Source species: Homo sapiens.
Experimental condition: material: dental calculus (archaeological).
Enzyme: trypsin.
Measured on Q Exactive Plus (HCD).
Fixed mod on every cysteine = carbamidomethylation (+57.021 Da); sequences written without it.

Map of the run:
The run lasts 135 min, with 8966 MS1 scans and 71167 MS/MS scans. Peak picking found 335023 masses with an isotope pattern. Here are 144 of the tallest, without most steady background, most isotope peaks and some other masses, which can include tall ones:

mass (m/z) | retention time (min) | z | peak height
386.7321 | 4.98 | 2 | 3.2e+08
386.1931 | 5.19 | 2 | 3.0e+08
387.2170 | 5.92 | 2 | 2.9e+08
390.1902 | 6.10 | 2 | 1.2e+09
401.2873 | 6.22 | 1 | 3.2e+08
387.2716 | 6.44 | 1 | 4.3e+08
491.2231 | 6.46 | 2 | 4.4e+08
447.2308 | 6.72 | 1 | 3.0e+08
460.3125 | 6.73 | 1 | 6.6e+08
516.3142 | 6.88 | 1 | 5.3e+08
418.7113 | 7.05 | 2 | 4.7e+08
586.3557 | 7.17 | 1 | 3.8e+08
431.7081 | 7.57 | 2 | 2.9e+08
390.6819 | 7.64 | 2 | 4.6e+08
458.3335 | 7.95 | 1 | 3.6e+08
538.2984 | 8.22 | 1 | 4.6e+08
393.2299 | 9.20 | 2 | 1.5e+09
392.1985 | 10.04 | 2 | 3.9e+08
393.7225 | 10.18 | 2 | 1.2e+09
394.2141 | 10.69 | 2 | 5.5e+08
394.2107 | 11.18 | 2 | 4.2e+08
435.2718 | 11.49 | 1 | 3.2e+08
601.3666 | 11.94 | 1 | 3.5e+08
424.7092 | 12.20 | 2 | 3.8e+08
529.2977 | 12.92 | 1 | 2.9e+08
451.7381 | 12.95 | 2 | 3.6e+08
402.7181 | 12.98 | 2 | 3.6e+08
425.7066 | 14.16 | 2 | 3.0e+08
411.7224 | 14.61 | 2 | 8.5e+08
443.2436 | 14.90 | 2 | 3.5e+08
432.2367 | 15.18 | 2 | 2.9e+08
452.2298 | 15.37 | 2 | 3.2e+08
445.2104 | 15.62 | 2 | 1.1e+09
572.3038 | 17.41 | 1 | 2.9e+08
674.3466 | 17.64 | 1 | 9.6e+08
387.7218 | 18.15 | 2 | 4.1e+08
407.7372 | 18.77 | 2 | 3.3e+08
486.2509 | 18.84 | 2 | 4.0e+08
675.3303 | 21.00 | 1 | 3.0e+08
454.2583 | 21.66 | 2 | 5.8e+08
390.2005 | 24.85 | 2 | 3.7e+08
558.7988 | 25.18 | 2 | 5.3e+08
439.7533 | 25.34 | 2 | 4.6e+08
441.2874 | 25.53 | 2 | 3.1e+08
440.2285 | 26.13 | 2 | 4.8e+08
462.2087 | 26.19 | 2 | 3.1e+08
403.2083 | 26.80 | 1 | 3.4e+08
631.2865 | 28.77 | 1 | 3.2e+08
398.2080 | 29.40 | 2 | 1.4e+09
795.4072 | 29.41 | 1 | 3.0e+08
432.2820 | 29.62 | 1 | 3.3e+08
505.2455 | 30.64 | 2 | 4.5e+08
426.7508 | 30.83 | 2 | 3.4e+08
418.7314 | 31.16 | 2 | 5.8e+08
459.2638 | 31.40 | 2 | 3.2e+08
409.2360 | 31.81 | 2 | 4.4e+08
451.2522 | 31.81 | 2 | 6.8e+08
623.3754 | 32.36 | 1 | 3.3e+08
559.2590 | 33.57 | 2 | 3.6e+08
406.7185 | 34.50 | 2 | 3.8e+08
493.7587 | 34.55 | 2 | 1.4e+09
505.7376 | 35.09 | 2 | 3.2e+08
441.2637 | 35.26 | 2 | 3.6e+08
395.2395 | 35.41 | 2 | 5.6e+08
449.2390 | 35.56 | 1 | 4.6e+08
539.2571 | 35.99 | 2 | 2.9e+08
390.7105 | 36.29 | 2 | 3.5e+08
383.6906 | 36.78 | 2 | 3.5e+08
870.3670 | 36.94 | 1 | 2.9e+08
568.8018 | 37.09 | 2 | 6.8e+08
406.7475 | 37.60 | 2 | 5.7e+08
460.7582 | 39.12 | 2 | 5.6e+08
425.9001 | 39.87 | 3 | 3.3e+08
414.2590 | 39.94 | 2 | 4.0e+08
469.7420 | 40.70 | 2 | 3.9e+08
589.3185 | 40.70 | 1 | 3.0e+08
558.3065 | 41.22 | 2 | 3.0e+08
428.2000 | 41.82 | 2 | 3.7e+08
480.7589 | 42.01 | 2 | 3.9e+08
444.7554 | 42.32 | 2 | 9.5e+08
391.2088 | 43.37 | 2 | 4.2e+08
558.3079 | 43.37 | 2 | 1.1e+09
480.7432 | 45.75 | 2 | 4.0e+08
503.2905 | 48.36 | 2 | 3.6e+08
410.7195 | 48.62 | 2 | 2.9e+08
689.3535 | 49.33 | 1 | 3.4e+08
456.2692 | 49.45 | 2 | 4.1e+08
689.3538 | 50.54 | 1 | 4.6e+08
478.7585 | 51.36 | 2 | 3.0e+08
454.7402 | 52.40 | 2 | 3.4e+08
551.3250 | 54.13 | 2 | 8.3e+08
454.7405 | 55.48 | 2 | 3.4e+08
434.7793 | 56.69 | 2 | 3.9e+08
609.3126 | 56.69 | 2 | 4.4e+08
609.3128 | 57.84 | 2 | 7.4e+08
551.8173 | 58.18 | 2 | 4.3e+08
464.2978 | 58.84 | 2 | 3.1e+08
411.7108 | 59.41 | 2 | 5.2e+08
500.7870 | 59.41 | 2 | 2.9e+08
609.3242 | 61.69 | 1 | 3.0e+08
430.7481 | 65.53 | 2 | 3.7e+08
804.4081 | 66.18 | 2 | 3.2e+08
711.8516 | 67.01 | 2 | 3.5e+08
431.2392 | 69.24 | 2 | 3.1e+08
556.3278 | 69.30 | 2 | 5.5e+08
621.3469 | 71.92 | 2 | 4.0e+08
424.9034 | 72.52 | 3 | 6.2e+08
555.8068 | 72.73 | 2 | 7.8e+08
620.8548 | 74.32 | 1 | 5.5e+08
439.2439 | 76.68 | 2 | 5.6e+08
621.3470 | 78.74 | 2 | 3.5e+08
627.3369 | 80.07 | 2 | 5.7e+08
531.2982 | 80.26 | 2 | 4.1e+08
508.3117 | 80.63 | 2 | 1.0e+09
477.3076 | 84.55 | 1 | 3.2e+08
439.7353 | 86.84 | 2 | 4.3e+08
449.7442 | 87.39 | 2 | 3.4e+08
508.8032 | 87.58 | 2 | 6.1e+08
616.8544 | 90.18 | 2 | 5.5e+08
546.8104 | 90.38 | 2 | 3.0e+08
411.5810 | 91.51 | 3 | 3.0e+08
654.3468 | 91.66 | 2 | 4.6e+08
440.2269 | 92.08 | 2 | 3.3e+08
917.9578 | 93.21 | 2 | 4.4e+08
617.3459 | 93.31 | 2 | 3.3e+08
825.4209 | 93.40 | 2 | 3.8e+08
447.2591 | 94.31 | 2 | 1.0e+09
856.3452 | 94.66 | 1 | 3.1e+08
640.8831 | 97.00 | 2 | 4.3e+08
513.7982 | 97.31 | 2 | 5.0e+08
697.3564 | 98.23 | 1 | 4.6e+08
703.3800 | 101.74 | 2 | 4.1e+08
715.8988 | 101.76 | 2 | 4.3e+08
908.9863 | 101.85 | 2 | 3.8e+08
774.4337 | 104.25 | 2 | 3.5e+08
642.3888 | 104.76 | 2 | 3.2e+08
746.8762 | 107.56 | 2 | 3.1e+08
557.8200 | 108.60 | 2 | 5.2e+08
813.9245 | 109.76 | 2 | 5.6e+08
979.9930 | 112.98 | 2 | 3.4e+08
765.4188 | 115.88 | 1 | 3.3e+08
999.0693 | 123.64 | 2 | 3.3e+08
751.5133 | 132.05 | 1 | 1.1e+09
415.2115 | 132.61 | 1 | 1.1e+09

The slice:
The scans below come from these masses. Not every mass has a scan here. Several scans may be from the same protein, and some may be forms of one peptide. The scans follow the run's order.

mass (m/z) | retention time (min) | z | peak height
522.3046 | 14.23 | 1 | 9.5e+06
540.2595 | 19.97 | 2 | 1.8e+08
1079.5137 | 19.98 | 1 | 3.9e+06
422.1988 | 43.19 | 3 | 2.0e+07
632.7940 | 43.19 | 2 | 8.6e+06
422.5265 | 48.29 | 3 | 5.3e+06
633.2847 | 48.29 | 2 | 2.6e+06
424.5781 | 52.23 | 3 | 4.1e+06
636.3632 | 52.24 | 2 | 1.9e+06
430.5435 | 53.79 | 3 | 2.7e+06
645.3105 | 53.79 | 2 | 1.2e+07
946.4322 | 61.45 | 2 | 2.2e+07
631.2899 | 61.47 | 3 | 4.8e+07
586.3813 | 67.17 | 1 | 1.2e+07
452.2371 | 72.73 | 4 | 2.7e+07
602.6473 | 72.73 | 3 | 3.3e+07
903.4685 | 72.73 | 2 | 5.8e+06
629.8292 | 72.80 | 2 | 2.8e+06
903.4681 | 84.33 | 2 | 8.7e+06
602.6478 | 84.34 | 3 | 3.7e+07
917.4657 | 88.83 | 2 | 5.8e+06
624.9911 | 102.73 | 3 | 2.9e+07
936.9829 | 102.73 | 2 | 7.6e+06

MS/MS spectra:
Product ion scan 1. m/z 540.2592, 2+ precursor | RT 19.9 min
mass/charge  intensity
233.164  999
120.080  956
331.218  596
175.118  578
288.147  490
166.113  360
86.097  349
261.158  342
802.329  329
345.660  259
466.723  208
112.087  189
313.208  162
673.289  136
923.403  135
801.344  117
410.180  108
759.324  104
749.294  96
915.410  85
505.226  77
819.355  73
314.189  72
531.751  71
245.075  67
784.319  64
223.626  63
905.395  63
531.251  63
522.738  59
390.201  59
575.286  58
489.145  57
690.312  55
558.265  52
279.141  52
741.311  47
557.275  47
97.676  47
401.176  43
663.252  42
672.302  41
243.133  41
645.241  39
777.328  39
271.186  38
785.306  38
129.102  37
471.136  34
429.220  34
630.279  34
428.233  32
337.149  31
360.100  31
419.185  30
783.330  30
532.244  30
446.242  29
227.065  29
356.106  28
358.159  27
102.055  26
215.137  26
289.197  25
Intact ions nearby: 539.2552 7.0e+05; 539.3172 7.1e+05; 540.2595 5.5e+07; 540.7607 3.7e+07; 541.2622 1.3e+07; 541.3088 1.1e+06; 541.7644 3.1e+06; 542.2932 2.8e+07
Possible peptides:
1. FLEN[Deamidated]EDRR: 99%
From: Alpha-1-antitrypsin (SERPINA1, P01009)
Fragment matches: L/I immonium = 86.10 | E immonium = 102.06 | R-NH3 immonium = 112.09 | F immonium = 120.08 | y1 = 175.12 | LE-CO internal = 215.14 | EN[Deamidated]-H2O internal = 227.07 | a2 = 233.16 | LE internal = 243.13 | EN[Deamidated] internal = 245.08 | b2 = 261.16 | y4-H2O²⁺ = 279.14 | y4²⁺ = 288.15 | y2-H2O = 313.21 | y2-NH3 = 314.19 | y2 = 331.22 | y5-NH3²⁺ = 337.15 | y5²⁺ = 345.66 | LEN[Deamidated] internal = 358.16 | N[Deamidated]ED internal = 360.10 | b3 = 390.20 | y6-H2O²⁺ = 401.18 | y6²⁺ = 410.18 | y3-H2O = 428.23 | y3-NH3 = 429.22 | y3 = 446.24 | y7²⁺ = 466.72 | EN[Deamidated]ED internal = 489.15 | b4 = 505.23 | parent-H2O²⁺ = 531.25 | parent-H2O²⁺ M+1 = 531.75 | y4-H2O = 557.28 | y4-NH3 = 558.27 | y4 = 575.29 | y5-H2O = 672.30 | y5-NH3 = 673.29 | y5 = 690.31 | b6 = 749.29 | y6-H2O = 801.34 | y6-NH3 = 802.33 | y6 = 819.36 | b7 = 905.40 | y7-NH3 = 915.41

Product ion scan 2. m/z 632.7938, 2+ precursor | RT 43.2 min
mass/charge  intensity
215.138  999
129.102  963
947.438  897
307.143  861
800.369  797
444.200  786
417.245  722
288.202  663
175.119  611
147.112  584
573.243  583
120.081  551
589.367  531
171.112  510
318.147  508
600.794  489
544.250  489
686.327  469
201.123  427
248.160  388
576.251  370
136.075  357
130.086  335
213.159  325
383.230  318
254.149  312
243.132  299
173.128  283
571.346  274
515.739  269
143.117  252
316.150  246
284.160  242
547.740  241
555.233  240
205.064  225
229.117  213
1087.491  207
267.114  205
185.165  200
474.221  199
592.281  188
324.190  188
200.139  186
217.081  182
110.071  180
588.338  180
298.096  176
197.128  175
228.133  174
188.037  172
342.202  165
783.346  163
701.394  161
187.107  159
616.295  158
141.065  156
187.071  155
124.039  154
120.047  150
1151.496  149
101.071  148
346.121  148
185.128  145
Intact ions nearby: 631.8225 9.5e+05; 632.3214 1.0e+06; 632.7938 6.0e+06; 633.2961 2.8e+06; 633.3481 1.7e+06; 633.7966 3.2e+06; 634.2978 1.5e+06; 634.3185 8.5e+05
Possible peptides:
1. LGM[Oxidation]FNIQ[Deamidated]HCK: 99%
From: Alpha-1-antitrypsin (SERPINA1, P01009)
Fragment matches: H immonium = 110.07 | F immonium = 120.08 | y1-H2O = 129.10 | y1-NH3 = 130.09 | a2 = 143.12 | y1 = 147.11 | b2 = 171.11 | b3-CH4SO = 254.15 | y2 = 307.14 | b3 = 318.15 | y3 = 444.20 | y7²⁺ = 474.22 | y8-CH4SO²⁺ = 515.74 | y9-CH4SO²⁺ = 544.25 | y8²⁺ = 547.74 | y4-H2O = 555.23 | y4 = 573.24 | y9²⁺ = 576.25 | parent-CH4SO²⁺ = 600.79 | y5 = 686.33 | y6-NH3 = 783.35 | y6 = 800.37 | y7 = 947.44 | y9-CH4SO = 1087.49 | y9 = 1151.50

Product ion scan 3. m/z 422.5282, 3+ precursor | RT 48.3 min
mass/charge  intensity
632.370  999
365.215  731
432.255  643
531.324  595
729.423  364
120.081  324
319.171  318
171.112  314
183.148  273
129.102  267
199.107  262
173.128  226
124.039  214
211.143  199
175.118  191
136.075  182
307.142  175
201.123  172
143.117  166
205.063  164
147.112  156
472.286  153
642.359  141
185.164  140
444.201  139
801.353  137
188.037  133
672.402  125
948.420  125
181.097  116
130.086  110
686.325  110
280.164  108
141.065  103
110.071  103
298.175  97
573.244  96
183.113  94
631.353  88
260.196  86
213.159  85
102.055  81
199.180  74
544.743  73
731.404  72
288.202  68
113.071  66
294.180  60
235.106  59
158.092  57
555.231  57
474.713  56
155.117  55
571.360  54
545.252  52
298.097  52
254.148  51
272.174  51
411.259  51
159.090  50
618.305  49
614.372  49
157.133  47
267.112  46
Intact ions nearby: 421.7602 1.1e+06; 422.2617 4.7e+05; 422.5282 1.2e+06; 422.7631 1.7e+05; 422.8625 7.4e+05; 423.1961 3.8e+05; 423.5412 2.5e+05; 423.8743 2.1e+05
Against scan 2, this peptide measures about 0.99 Da heavier. The peaks in common include scan 2's b2, y1, y2, y3, y4 and y5. Shifted by that mass, divided by the ion's charge: that scan's y6 to 801.35, y7 to 948.42, y7²⁺ to 474.71.
Possible peptides:
1. LGM[Oxidation]FN[Deamidated]IQ[Deamidated]HCK: 99%
From: Alpha-1-antitrypsin (SERPINA1, P01009)
Fragment matches: H immonium = 110.07 | F immonium = 120.08 | y1-H2O = 129.10 | y1-NH3 = 130.09 | a2 = 143.12 | y1 = 147.11 | b2 = 171.11 | b3-CH4SO = 254.15 | y2 = 307.14 | y3 = 444.20 | y7²⁺ = 474.71 | y4-H2O = 555.23 | y4 = 573.24 | y5 = 686.33 | y6 = 801.35 | y7 = 948.42

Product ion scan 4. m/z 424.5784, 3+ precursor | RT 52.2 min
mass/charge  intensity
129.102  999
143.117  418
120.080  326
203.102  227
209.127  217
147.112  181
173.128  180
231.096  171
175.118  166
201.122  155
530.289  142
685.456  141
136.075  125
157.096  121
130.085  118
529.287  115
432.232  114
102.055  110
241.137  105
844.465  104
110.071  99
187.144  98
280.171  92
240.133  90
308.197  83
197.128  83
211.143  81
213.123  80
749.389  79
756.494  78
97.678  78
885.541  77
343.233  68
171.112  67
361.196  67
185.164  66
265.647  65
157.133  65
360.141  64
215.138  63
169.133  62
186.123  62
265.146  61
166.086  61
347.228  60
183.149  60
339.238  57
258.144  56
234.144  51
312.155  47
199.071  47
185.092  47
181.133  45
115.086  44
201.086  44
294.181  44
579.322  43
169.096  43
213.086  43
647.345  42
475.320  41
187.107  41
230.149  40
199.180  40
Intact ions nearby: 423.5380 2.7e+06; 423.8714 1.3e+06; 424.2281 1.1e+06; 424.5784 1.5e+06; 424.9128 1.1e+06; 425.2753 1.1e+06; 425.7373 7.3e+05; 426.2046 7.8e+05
Possible peptides:
1. GVTEEAPLKLSK: 99%
From: Alpha-1-antitrypsin (SERPINA1, P01009)
Fragment matches: E immonium = 102.06 | a2 = 129.10 | y1-NH3 = 130.09 | y1 = 147.11 | b2 = 157.10 | a3 = 230.15 | y2 = 234.14 | b3-H2O = 240.13 | b3 = 258.14 | PLK internal = 339.24 | y6²⁺ = 343.23 | y3 = 347.23 | TEE internal = 360.14 | y4 = 475.32 | y6 = 685.46 | y7 = 756.49 | y8 = 885.54

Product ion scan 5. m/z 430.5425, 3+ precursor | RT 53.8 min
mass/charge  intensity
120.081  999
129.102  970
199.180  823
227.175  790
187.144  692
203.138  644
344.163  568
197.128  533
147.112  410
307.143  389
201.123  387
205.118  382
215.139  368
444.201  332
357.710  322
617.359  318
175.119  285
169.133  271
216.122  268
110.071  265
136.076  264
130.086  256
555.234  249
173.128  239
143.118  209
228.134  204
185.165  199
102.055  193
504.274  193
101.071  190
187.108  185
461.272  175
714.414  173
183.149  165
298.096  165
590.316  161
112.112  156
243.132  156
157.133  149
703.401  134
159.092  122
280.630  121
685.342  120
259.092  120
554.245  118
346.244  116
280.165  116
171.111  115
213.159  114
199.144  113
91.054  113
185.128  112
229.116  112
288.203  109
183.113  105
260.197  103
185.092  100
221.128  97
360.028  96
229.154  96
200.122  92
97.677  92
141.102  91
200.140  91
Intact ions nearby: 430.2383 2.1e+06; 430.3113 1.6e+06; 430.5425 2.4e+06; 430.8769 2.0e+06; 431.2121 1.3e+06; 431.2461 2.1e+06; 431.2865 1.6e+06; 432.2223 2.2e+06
Compared with scan 3, this peptide measures about 24.04 Da heavier. Shared peaks include that scan's y1, y2 and y3.
Possible peptides:
1. [Delta:H(2)C(2)]-LGM[Oxidation]FNIQHCK: 90%
From: Alpha-1-antitrypsin (SERPINA1, P01009)
Fragment matches: Q immonium = 101.07 | H immonium = 110.07 | a1 = 112.11 | F immonium = 120.08 | y1-H2O = 129.10 | y1-NH3 = 130.09 | y1 = 147.11 | a2 = 169.13 | b2 = 197.13 | b3-CH4SO = 280.17 | y2 = 307.14 | b3 = 344.16 | y3 = 444.20 | y4-H2O = 554.25 | y4-NH3 = 555.23 | y5 = 685.34

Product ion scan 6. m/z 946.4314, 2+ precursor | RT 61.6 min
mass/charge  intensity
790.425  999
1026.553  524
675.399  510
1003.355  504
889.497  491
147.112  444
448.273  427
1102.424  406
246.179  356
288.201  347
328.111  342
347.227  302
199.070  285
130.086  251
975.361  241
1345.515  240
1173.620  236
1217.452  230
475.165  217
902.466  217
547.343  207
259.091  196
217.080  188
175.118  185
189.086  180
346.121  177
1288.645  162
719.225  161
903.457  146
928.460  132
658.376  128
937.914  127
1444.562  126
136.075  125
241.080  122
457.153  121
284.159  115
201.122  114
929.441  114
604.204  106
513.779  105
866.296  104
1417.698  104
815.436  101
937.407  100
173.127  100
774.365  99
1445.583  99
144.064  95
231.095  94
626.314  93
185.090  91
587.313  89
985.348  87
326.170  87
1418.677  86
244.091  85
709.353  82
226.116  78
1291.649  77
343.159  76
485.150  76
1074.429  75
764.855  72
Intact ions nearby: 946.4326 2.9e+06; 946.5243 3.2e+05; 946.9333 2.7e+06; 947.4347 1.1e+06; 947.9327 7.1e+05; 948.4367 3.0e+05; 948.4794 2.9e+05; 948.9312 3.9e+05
Possible peptides:
1. DTEEEDFHVDQVTTVK: 99%
From: Alpha-1-antitrypsin (SERPINA1, P01009)
Fragment matches: y1-NH3 = 130.09 | y1 = 147.11 | VT-CO internal = 173.13 | a2 = 189.09 | b2-H2O = 199.07 | VT internal = 201.12 | b2 = 217.08 | TE internal = 231.10 | EE-H2O internal = 241.08 | DQ internal = 244.09 | y2 = 246.18 | EE internal = 259.09 | b3-H2O = 328.11 | VDQ internal = 343.16 | b3 = 346.12 | y3 = 347.23 | y4 = 448.27 | b4-H2O = 457.15 | b4 = 475.17 | y9²⁺ = 513.78 | y5 = 547.34 | y10²⁺ = 587.31 | b5 = 604.20 | y6-NH3 = 658.38 | y6 = 675.40 | y12²⁺ = 709.35 | b6 = 719.23 | y13-H2O²⁺ = 764.86 | y7 = 790.43 | b7 = 866.30 | y8 = 889.50 | parent-NH3²⁺ = 937.91 | a8 = 975.36 | b8-H2O = 985.35 | b8 = 1003.36 | y9 = 1026.55 | a9 = 1074.43 | b9 = 1102.42 | y10 = 1173.62 | b10 = 1217.45 | y11 = 1288.65 | b11 = 1345.52 | y12 = 1417.70 | b12 = 1444.56

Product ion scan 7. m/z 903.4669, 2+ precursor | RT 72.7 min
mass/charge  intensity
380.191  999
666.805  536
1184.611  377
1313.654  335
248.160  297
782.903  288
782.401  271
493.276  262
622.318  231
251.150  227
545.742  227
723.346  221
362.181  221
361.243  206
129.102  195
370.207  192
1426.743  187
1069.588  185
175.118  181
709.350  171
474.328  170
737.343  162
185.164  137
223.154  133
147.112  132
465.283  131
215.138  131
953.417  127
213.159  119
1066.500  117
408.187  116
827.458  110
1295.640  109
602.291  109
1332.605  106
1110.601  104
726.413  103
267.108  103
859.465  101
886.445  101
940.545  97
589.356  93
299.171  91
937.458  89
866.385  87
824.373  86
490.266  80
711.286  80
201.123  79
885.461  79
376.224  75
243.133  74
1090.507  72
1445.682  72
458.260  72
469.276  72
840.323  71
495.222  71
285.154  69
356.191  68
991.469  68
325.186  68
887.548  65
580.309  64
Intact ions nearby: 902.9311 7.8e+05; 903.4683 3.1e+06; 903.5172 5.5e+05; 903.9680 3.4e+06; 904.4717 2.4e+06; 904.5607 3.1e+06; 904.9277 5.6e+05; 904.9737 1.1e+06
Possible peptides:
1. LQ[Deamidated]HLEN[Deamidated]ELTHDIITK: 98%
From: Alpha-1-antitrypsin (SERPINA1, P01009)
Fragment matches: y1-H2O = 129.10 | y1 = 147.11 | a2 = 215.14 | HL-CO internal = 223.15 | b2 = 243.13 | y2 = 248.16 | HL internal = 251.15 | Q[Deamidated]H internal = 267.11 | y3 = 361.24 | b3-H2O = 362.18 | b3 = 380.19 | a4 = 465.28 | y4 = 474.33 | b4 = 493.28 | y5 = 589.36 | b5 = 622.32 | b11²⁺ = 666.81 | a6 = 709.35 | b12²⁺ = 723.35 | y6 = 726.41 | b6 = 737.34 | y13²⁺ = 782.40 | y13²⁺ M+1 = 782.90 | y7 = 827.46 | b7 = 866.39 | y8 = 940.55 | y9 = 1069.59 | y10 = 1184.61 | y11-H2O = 1295.64 | y11 = 1313.65 | b11 = 1332.61 | y12 = 1426.74 | b12 = 1445.68

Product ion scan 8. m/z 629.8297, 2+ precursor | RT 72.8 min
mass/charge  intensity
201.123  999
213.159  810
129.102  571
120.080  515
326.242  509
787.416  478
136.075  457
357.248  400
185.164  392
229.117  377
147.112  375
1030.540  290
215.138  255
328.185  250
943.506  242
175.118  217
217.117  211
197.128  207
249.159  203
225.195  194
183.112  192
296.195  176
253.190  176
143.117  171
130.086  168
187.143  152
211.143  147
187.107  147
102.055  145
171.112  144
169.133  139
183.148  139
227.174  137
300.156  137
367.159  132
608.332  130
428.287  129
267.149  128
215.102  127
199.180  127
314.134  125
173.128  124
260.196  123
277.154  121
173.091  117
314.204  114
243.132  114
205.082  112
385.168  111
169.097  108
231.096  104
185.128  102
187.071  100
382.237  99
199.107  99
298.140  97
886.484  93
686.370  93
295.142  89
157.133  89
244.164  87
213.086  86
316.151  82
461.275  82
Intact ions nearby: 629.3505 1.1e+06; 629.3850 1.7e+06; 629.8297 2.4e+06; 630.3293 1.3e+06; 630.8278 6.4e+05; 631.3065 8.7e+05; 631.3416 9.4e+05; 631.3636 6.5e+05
Possible peptides:
1. DLSGVTEEAPLK: 99%
From: Alpha-1-antitrypsin (SERPINA1, P01009)
Fragment matches: E immonium = 102.06 | y1-H2O = 129.10 | y1-NH3 = 130.09 | y1 = 147.11 | a2 = 201.12 | b2 = 229.12 | y2 = 260.20 | b3-H2O = 298.14 | b3 = 316.15 | y3 = 357.25 | y4 = 428.29 | y6 = 686.37 | y7 = 787.42 | y8 = 886.48 | y9 = 943.51 | y10 = 1030.54

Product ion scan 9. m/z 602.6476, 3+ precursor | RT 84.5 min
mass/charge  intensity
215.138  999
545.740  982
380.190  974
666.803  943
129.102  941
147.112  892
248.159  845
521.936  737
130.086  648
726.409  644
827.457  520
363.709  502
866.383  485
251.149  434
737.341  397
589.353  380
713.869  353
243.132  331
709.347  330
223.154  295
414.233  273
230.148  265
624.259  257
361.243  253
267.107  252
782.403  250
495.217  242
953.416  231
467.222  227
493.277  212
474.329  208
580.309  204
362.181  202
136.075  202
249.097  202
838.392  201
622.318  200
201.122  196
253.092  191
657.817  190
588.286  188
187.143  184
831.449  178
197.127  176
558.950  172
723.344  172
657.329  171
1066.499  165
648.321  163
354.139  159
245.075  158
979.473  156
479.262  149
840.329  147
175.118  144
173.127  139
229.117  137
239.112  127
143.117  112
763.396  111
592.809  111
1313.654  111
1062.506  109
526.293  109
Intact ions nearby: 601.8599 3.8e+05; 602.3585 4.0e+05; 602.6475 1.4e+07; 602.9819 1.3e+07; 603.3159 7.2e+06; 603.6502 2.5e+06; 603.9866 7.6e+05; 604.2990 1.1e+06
Same neutral mass as scan 7, in a different charge state, but 12 min later. Shared peaks include that scan's y2, y3, y4, y5, y6, y7, y11 and y13²⁺.
Possible peptides:
1. LQ[Deamidated]HLEN[Deamidated]ELTHDIITK: 98%
From: Alpha-1-antitrypsin (SERPINA1, P01009)
Fragment matches: y1-H2O = 129.10 | y1-NH3 = 130.09 | y1 = 147.11 | DI-CO internal = 201.12 | a2 = 215.14 | HL-CO internal = 223.15 | DI internal = 229.12 | y2-H2O = 230.15 | TH internal = 239.11 | b2 = 243.13 | EN[Deamidated] internal = 245.08 | y2 = 248.16 | HL internal = 251.15 | HD internal = 253.09 | Q[Deamidated]H internal = 267.11 | THD internal = 354.14 | y3 = 361.24 | b3-H2O = 362.18 | y6²⁺ = 363.71 | b3 = 380.19 | y7²⁺ = 414.23 | LTHD internal = 467.22 | y4 = 474.33 | HDII internal = 479.26 | b4 = 493.28 | HLEN[Deamidated] internal = 495.22 | y13³⁺ = 521.94 | y9-H2O²⁺ = 526.29 | y5 = 589.35 | y10²⁺ = 592.81 | b5 = 622.32 | y11-H2O²⁺ = 648.32 | y11²⁺ = 657.33 | b11²⁺ = 666.80 | a6 = 709.35 | y12²⁺ = 713.87 | b12²⁺ = 723.34 | y6 = 726.41 | b6 = 737.34 | y13²⁺ = 782.40 | y7 = 827.46 | a7 = 838.39 | b7 = 866.38 | b8 = 979.47 | b9-H2O = 1062.51 | y11 = 1313.65

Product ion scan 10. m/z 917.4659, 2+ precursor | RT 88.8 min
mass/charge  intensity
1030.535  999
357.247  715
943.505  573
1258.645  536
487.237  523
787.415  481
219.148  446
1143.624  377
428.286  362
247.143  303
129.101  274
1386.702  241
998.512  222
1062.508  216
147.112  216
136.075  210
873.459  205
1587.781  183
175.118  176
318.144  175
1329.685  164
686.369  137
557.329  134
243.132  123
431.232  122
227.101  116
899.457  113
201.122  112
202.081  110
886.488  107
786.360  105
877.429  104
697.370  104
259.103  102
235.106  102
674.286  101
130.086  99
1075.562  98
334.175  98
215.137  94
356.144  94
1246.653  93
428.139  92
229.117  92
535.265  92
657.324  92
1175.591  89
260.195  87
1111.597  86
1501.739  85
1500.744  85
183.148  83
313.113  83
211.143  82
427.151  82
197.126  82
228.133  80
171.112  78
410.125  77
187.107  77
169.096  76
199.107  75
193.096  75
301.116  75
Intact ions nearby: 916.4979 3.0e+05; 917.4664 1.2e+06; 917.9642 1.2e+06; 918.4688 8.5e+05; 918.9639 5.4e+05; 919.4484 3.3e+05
Compared with scan 8, the neutral mass is about 575.27 Da heavier. The peaks in common include scan 8's y2, y3, y4, y6, y7, y8, y9 and y10.
Possible peptides:
1. VFSNGADLSGVTEEAPLK: 99%
From: Alpha-1-antitrypsin (SERPINA1, P01009)
Fragment matches: y1-H2O = 129.10 | y1-NH3 = 130.09 | y1 = 147.11 | AP internal = 169.10 | PL-CO internal = 183.15 | LS internal = 201.12 | SN internal = 202.08 | PL internal = 211.14 | a2 = 219.15 | DL internal = 229.12 | FS internal = 235.11 | b2 = 247.14 | SNG internal = 259.10 | y2 = 260.20 | b3 = 334.18 | y3 = 357.25 | y4 = 428.29 | y5 = 557.33 | y6 = 686.37 | y7 = 787.42 | y8 = 886.49 | y9 = 943.51 | y10 = 1030.54 | y11 = 1143.62 | y12 = 1258.65 | y13 = 1329.69 | y14 = 1386.70 | y15 = 1500.74 | y15 M+1 = 1501.74 | y16 = 1587.78

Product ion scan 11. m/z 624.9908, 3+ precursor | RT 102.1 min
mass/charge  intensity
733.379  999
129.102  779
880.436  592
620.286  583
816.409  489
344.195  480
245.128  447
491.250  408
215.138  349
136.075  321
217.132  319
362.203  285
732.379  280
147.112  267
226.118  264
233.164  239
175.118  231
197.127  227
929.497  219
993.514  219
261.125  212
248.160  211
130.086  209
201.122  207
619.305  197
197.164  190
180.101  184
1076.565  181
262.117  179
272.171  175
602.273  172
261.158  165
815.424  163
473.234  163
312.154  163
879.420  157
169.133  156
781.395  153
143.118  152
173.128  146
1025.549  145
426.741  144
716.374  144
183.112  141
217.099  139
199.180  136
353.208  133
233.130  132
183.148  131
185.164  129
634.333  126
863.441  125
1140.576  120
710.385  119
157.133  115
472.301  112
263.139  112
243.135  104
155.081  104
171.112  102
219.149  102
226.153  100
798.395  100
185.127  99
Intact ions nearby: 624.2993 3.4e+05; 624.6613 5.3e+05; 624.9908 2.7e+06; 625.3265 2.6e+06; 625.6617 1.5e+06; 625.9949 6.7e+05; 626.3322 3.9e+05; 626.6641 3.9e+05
Possible peptides:
1. FNKPFVFLM[Oxidation]IEQ[Deamidated]NTK: 90%
2. FNKPFVFLM[Oxidation]IEQN[Deamidated]TK: 5%
From: Alpha-1-antitrypsin (SERPINA1, P01009)
Fragment matches (best match): y1-H2O = 129.10 | y1-NH3 = 130.09 | y1 = 147.11 | y2 = 248.16 | b2 = 262.12 | y3-H2O = 344.20 | y3 = 362.20 | y4-H2O = 473.23 | y4 = 491.25 | y5-H2O = 602.27 | parent-NH3³⁺ = 619.31 | y5 = 620.29 | b5 = 634.33 | b6-NH3 = 716.37 | y6 = 733.38 | y7-CH4SO = 816.41 | y14²⁺ = 863.44 | y8-CH4SO = 929.50 | y9-CH4SO = 1076.57 | b9 = 1140.58

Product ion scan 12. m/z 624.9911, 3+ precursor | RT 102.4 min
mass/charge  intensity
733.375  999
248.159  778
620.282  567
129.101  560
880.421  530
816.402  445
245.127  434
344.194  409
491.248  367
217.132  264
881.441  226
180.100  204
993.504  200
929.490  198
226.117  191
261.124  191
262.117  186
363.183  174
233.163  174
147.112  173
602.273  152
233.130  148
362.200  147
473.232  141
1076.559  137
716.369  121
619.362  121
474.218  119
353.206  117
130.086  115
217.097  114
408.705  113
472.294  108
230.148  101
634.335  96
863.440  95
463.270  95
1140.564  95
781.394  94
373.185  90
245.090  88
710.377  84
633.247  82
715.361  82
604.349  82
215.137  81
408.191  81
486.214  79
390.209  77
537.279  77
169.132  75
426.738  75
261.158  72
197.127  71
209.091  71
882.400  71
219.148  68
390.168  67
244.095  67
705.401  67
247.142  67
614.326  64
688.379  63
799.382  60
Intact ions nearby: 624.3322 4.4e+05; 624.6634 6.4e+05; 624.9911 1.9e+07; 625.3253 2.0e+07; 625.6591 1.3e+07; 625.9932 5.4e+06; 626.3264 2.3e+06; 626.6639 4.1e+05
Same precursor as scan 11 and at about the same time. A modification may sit on another residue here, which would move the fragments between the two sites. Shared peaks include that scan's b2, b5, y1, y2, y4, y5, y6 and y14²⁺.
Possible peptides:
1. FNKPFVFLM[Oxidation]IEQN[Deamidated]TK: 80%
2. FNKPFVFLM[Oxidation]IEQ[Deamidated]NTK: 20%
From: Alpha-1-antitrypsin (SERPINA1, P01009)
Fragment matches (best match): y1-H2O = 129.10 | y1-NH3 = 130.09 | y1 = 147.11 | PF-CO internal = 217.13 | FV-CO internal = 219.15 | y2-H2O = 230.15 | LM[Oxidation]-CO internal = 233.13 | FL-CO internal = 233.16 | b2-NH3 = 245.09 | PF internal = 245.13 | FV internal = 247.14 | y2 = 248.16 | LM[Oxidation] internal = 261.12 | FL internal = 261.16 | b2 = 262.12 | PFV internal = 344.19 | y3 = 363.18 | b3-NH3 = 373.19 | M[Oxidation]IE internal = 390.17 | b3 = 390.21 | FLM[Oxidation] internal = 408.19 | y4-H2O = 473.23 | y4-NH3 = 474.22 | IEQN[Deamidated] internal = 486.21 | y4 = 491.25 | y5-H2O = 602.27 | PFVFL internal = 604.35 | y5 = 620.28 | b5 = 634.34 | y6-H2O = 715.36 | b6-NH3 = 716.37 | y6 = 733.38 | y7-CH4SO = 816.40 | y14²⁺ = 863.44 | y7 = 880.42 | y8-CH4SO = 929.49 | y8 = 993.50 | y9-CH4SO = 1076.56 | y9 = 1140.56

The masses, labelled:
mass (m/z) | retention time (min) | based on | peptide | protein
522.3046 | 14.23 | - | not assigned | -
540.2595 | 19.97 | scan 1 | FLEN[Deamidated]EDRR | SERPINA1
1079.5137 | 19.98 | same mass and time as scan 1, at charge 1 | FLEN[Deamidated]EDRR | SERPINA1
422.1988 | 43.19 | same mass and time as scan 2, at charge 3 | LGM[Oxidation]FNIQ[Deamidated]HCK | SERPINA1
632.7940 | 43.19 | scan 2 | LGM[Oxidation]FNIQ[Deamidated]HCK | SERPINA1
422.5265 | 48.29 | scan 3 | LGM[Oxidation]FN[Deamidated]IQ[Deamidated]HCK | SERPINA1
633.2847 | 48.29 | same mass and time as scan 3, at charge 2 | LGM[Oxidation]FN[Deamidated]IQ[Deamidated]HCK | SERPINA1
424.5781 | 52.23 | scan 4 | GVTEEAPLKLSK | SERPINA1
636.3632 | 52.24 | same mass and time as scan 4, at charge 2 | GVTEEAPLKLSK | SERPINA1
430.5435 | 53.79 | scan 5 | [Delta:H(2)C(2)]-LGM[Oxidation]FNIQHCK | SERPINA1
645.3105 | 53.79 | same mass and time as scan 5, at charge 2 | [Delta:H(2)C(2)]-LGM[Oxidation]FNIQHCK | SERPINA1
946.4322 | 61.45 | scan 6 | DTEEEDFHVDQVTTVK | SERPINA1
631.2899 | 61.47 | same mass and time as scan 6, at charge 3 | DTEEEDFHVDQVTTVK | SERPINA1
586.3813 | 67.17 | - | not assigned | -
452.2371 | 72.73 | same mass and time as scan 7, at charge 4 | LQ[Deamidated]HLEN[Deamidated]ELTHDIITK | SERPINA1
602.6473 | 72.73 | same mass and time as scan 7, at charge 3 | LQ[Deamidated]HLEN[Deamidated]ELTHDIITK | SERPINA1
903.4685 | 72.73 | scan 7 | LQ[Deamidated]HLEN[Deamidated]ELTHDIITK | SERPINA1
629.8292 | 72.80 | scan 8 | DLSGVTEEAPLK | SERPINA1
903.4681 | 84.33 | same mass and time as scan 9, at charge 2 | LQ[Deamidated]HLEN[Deamidated]ELTHDIITK | SERPINA1
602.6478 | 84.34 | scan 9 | LQ[Deamidated]HLEN[Deamidated]ELTHDIITK | SERPINA1
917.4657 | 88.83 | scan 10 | VFSNGADLSGVTEEAPLK | SERPINA1
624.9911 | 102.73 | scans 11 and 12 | FNKPFVFLM[Oxidation]IEQ[Deamidated]NTK (site uncertain) | SERPINA1
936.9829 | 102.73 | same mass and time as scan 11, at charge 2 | FNKPFVFLM[Oxidation]IEQ[Deamidated]NTK (site uncertain) | SERPINA1

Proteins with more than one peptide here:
- Scans 1, 2, 3, 4, 5, 6, 7, 8, 9, 10, 11 and 12: 8 peptides of Alpha-1-antitrypsin (SERPINA1, P01009). These scans cover residues 226-241, 248-257, 284-306, 335-355 and 390-404 of its 418 residues.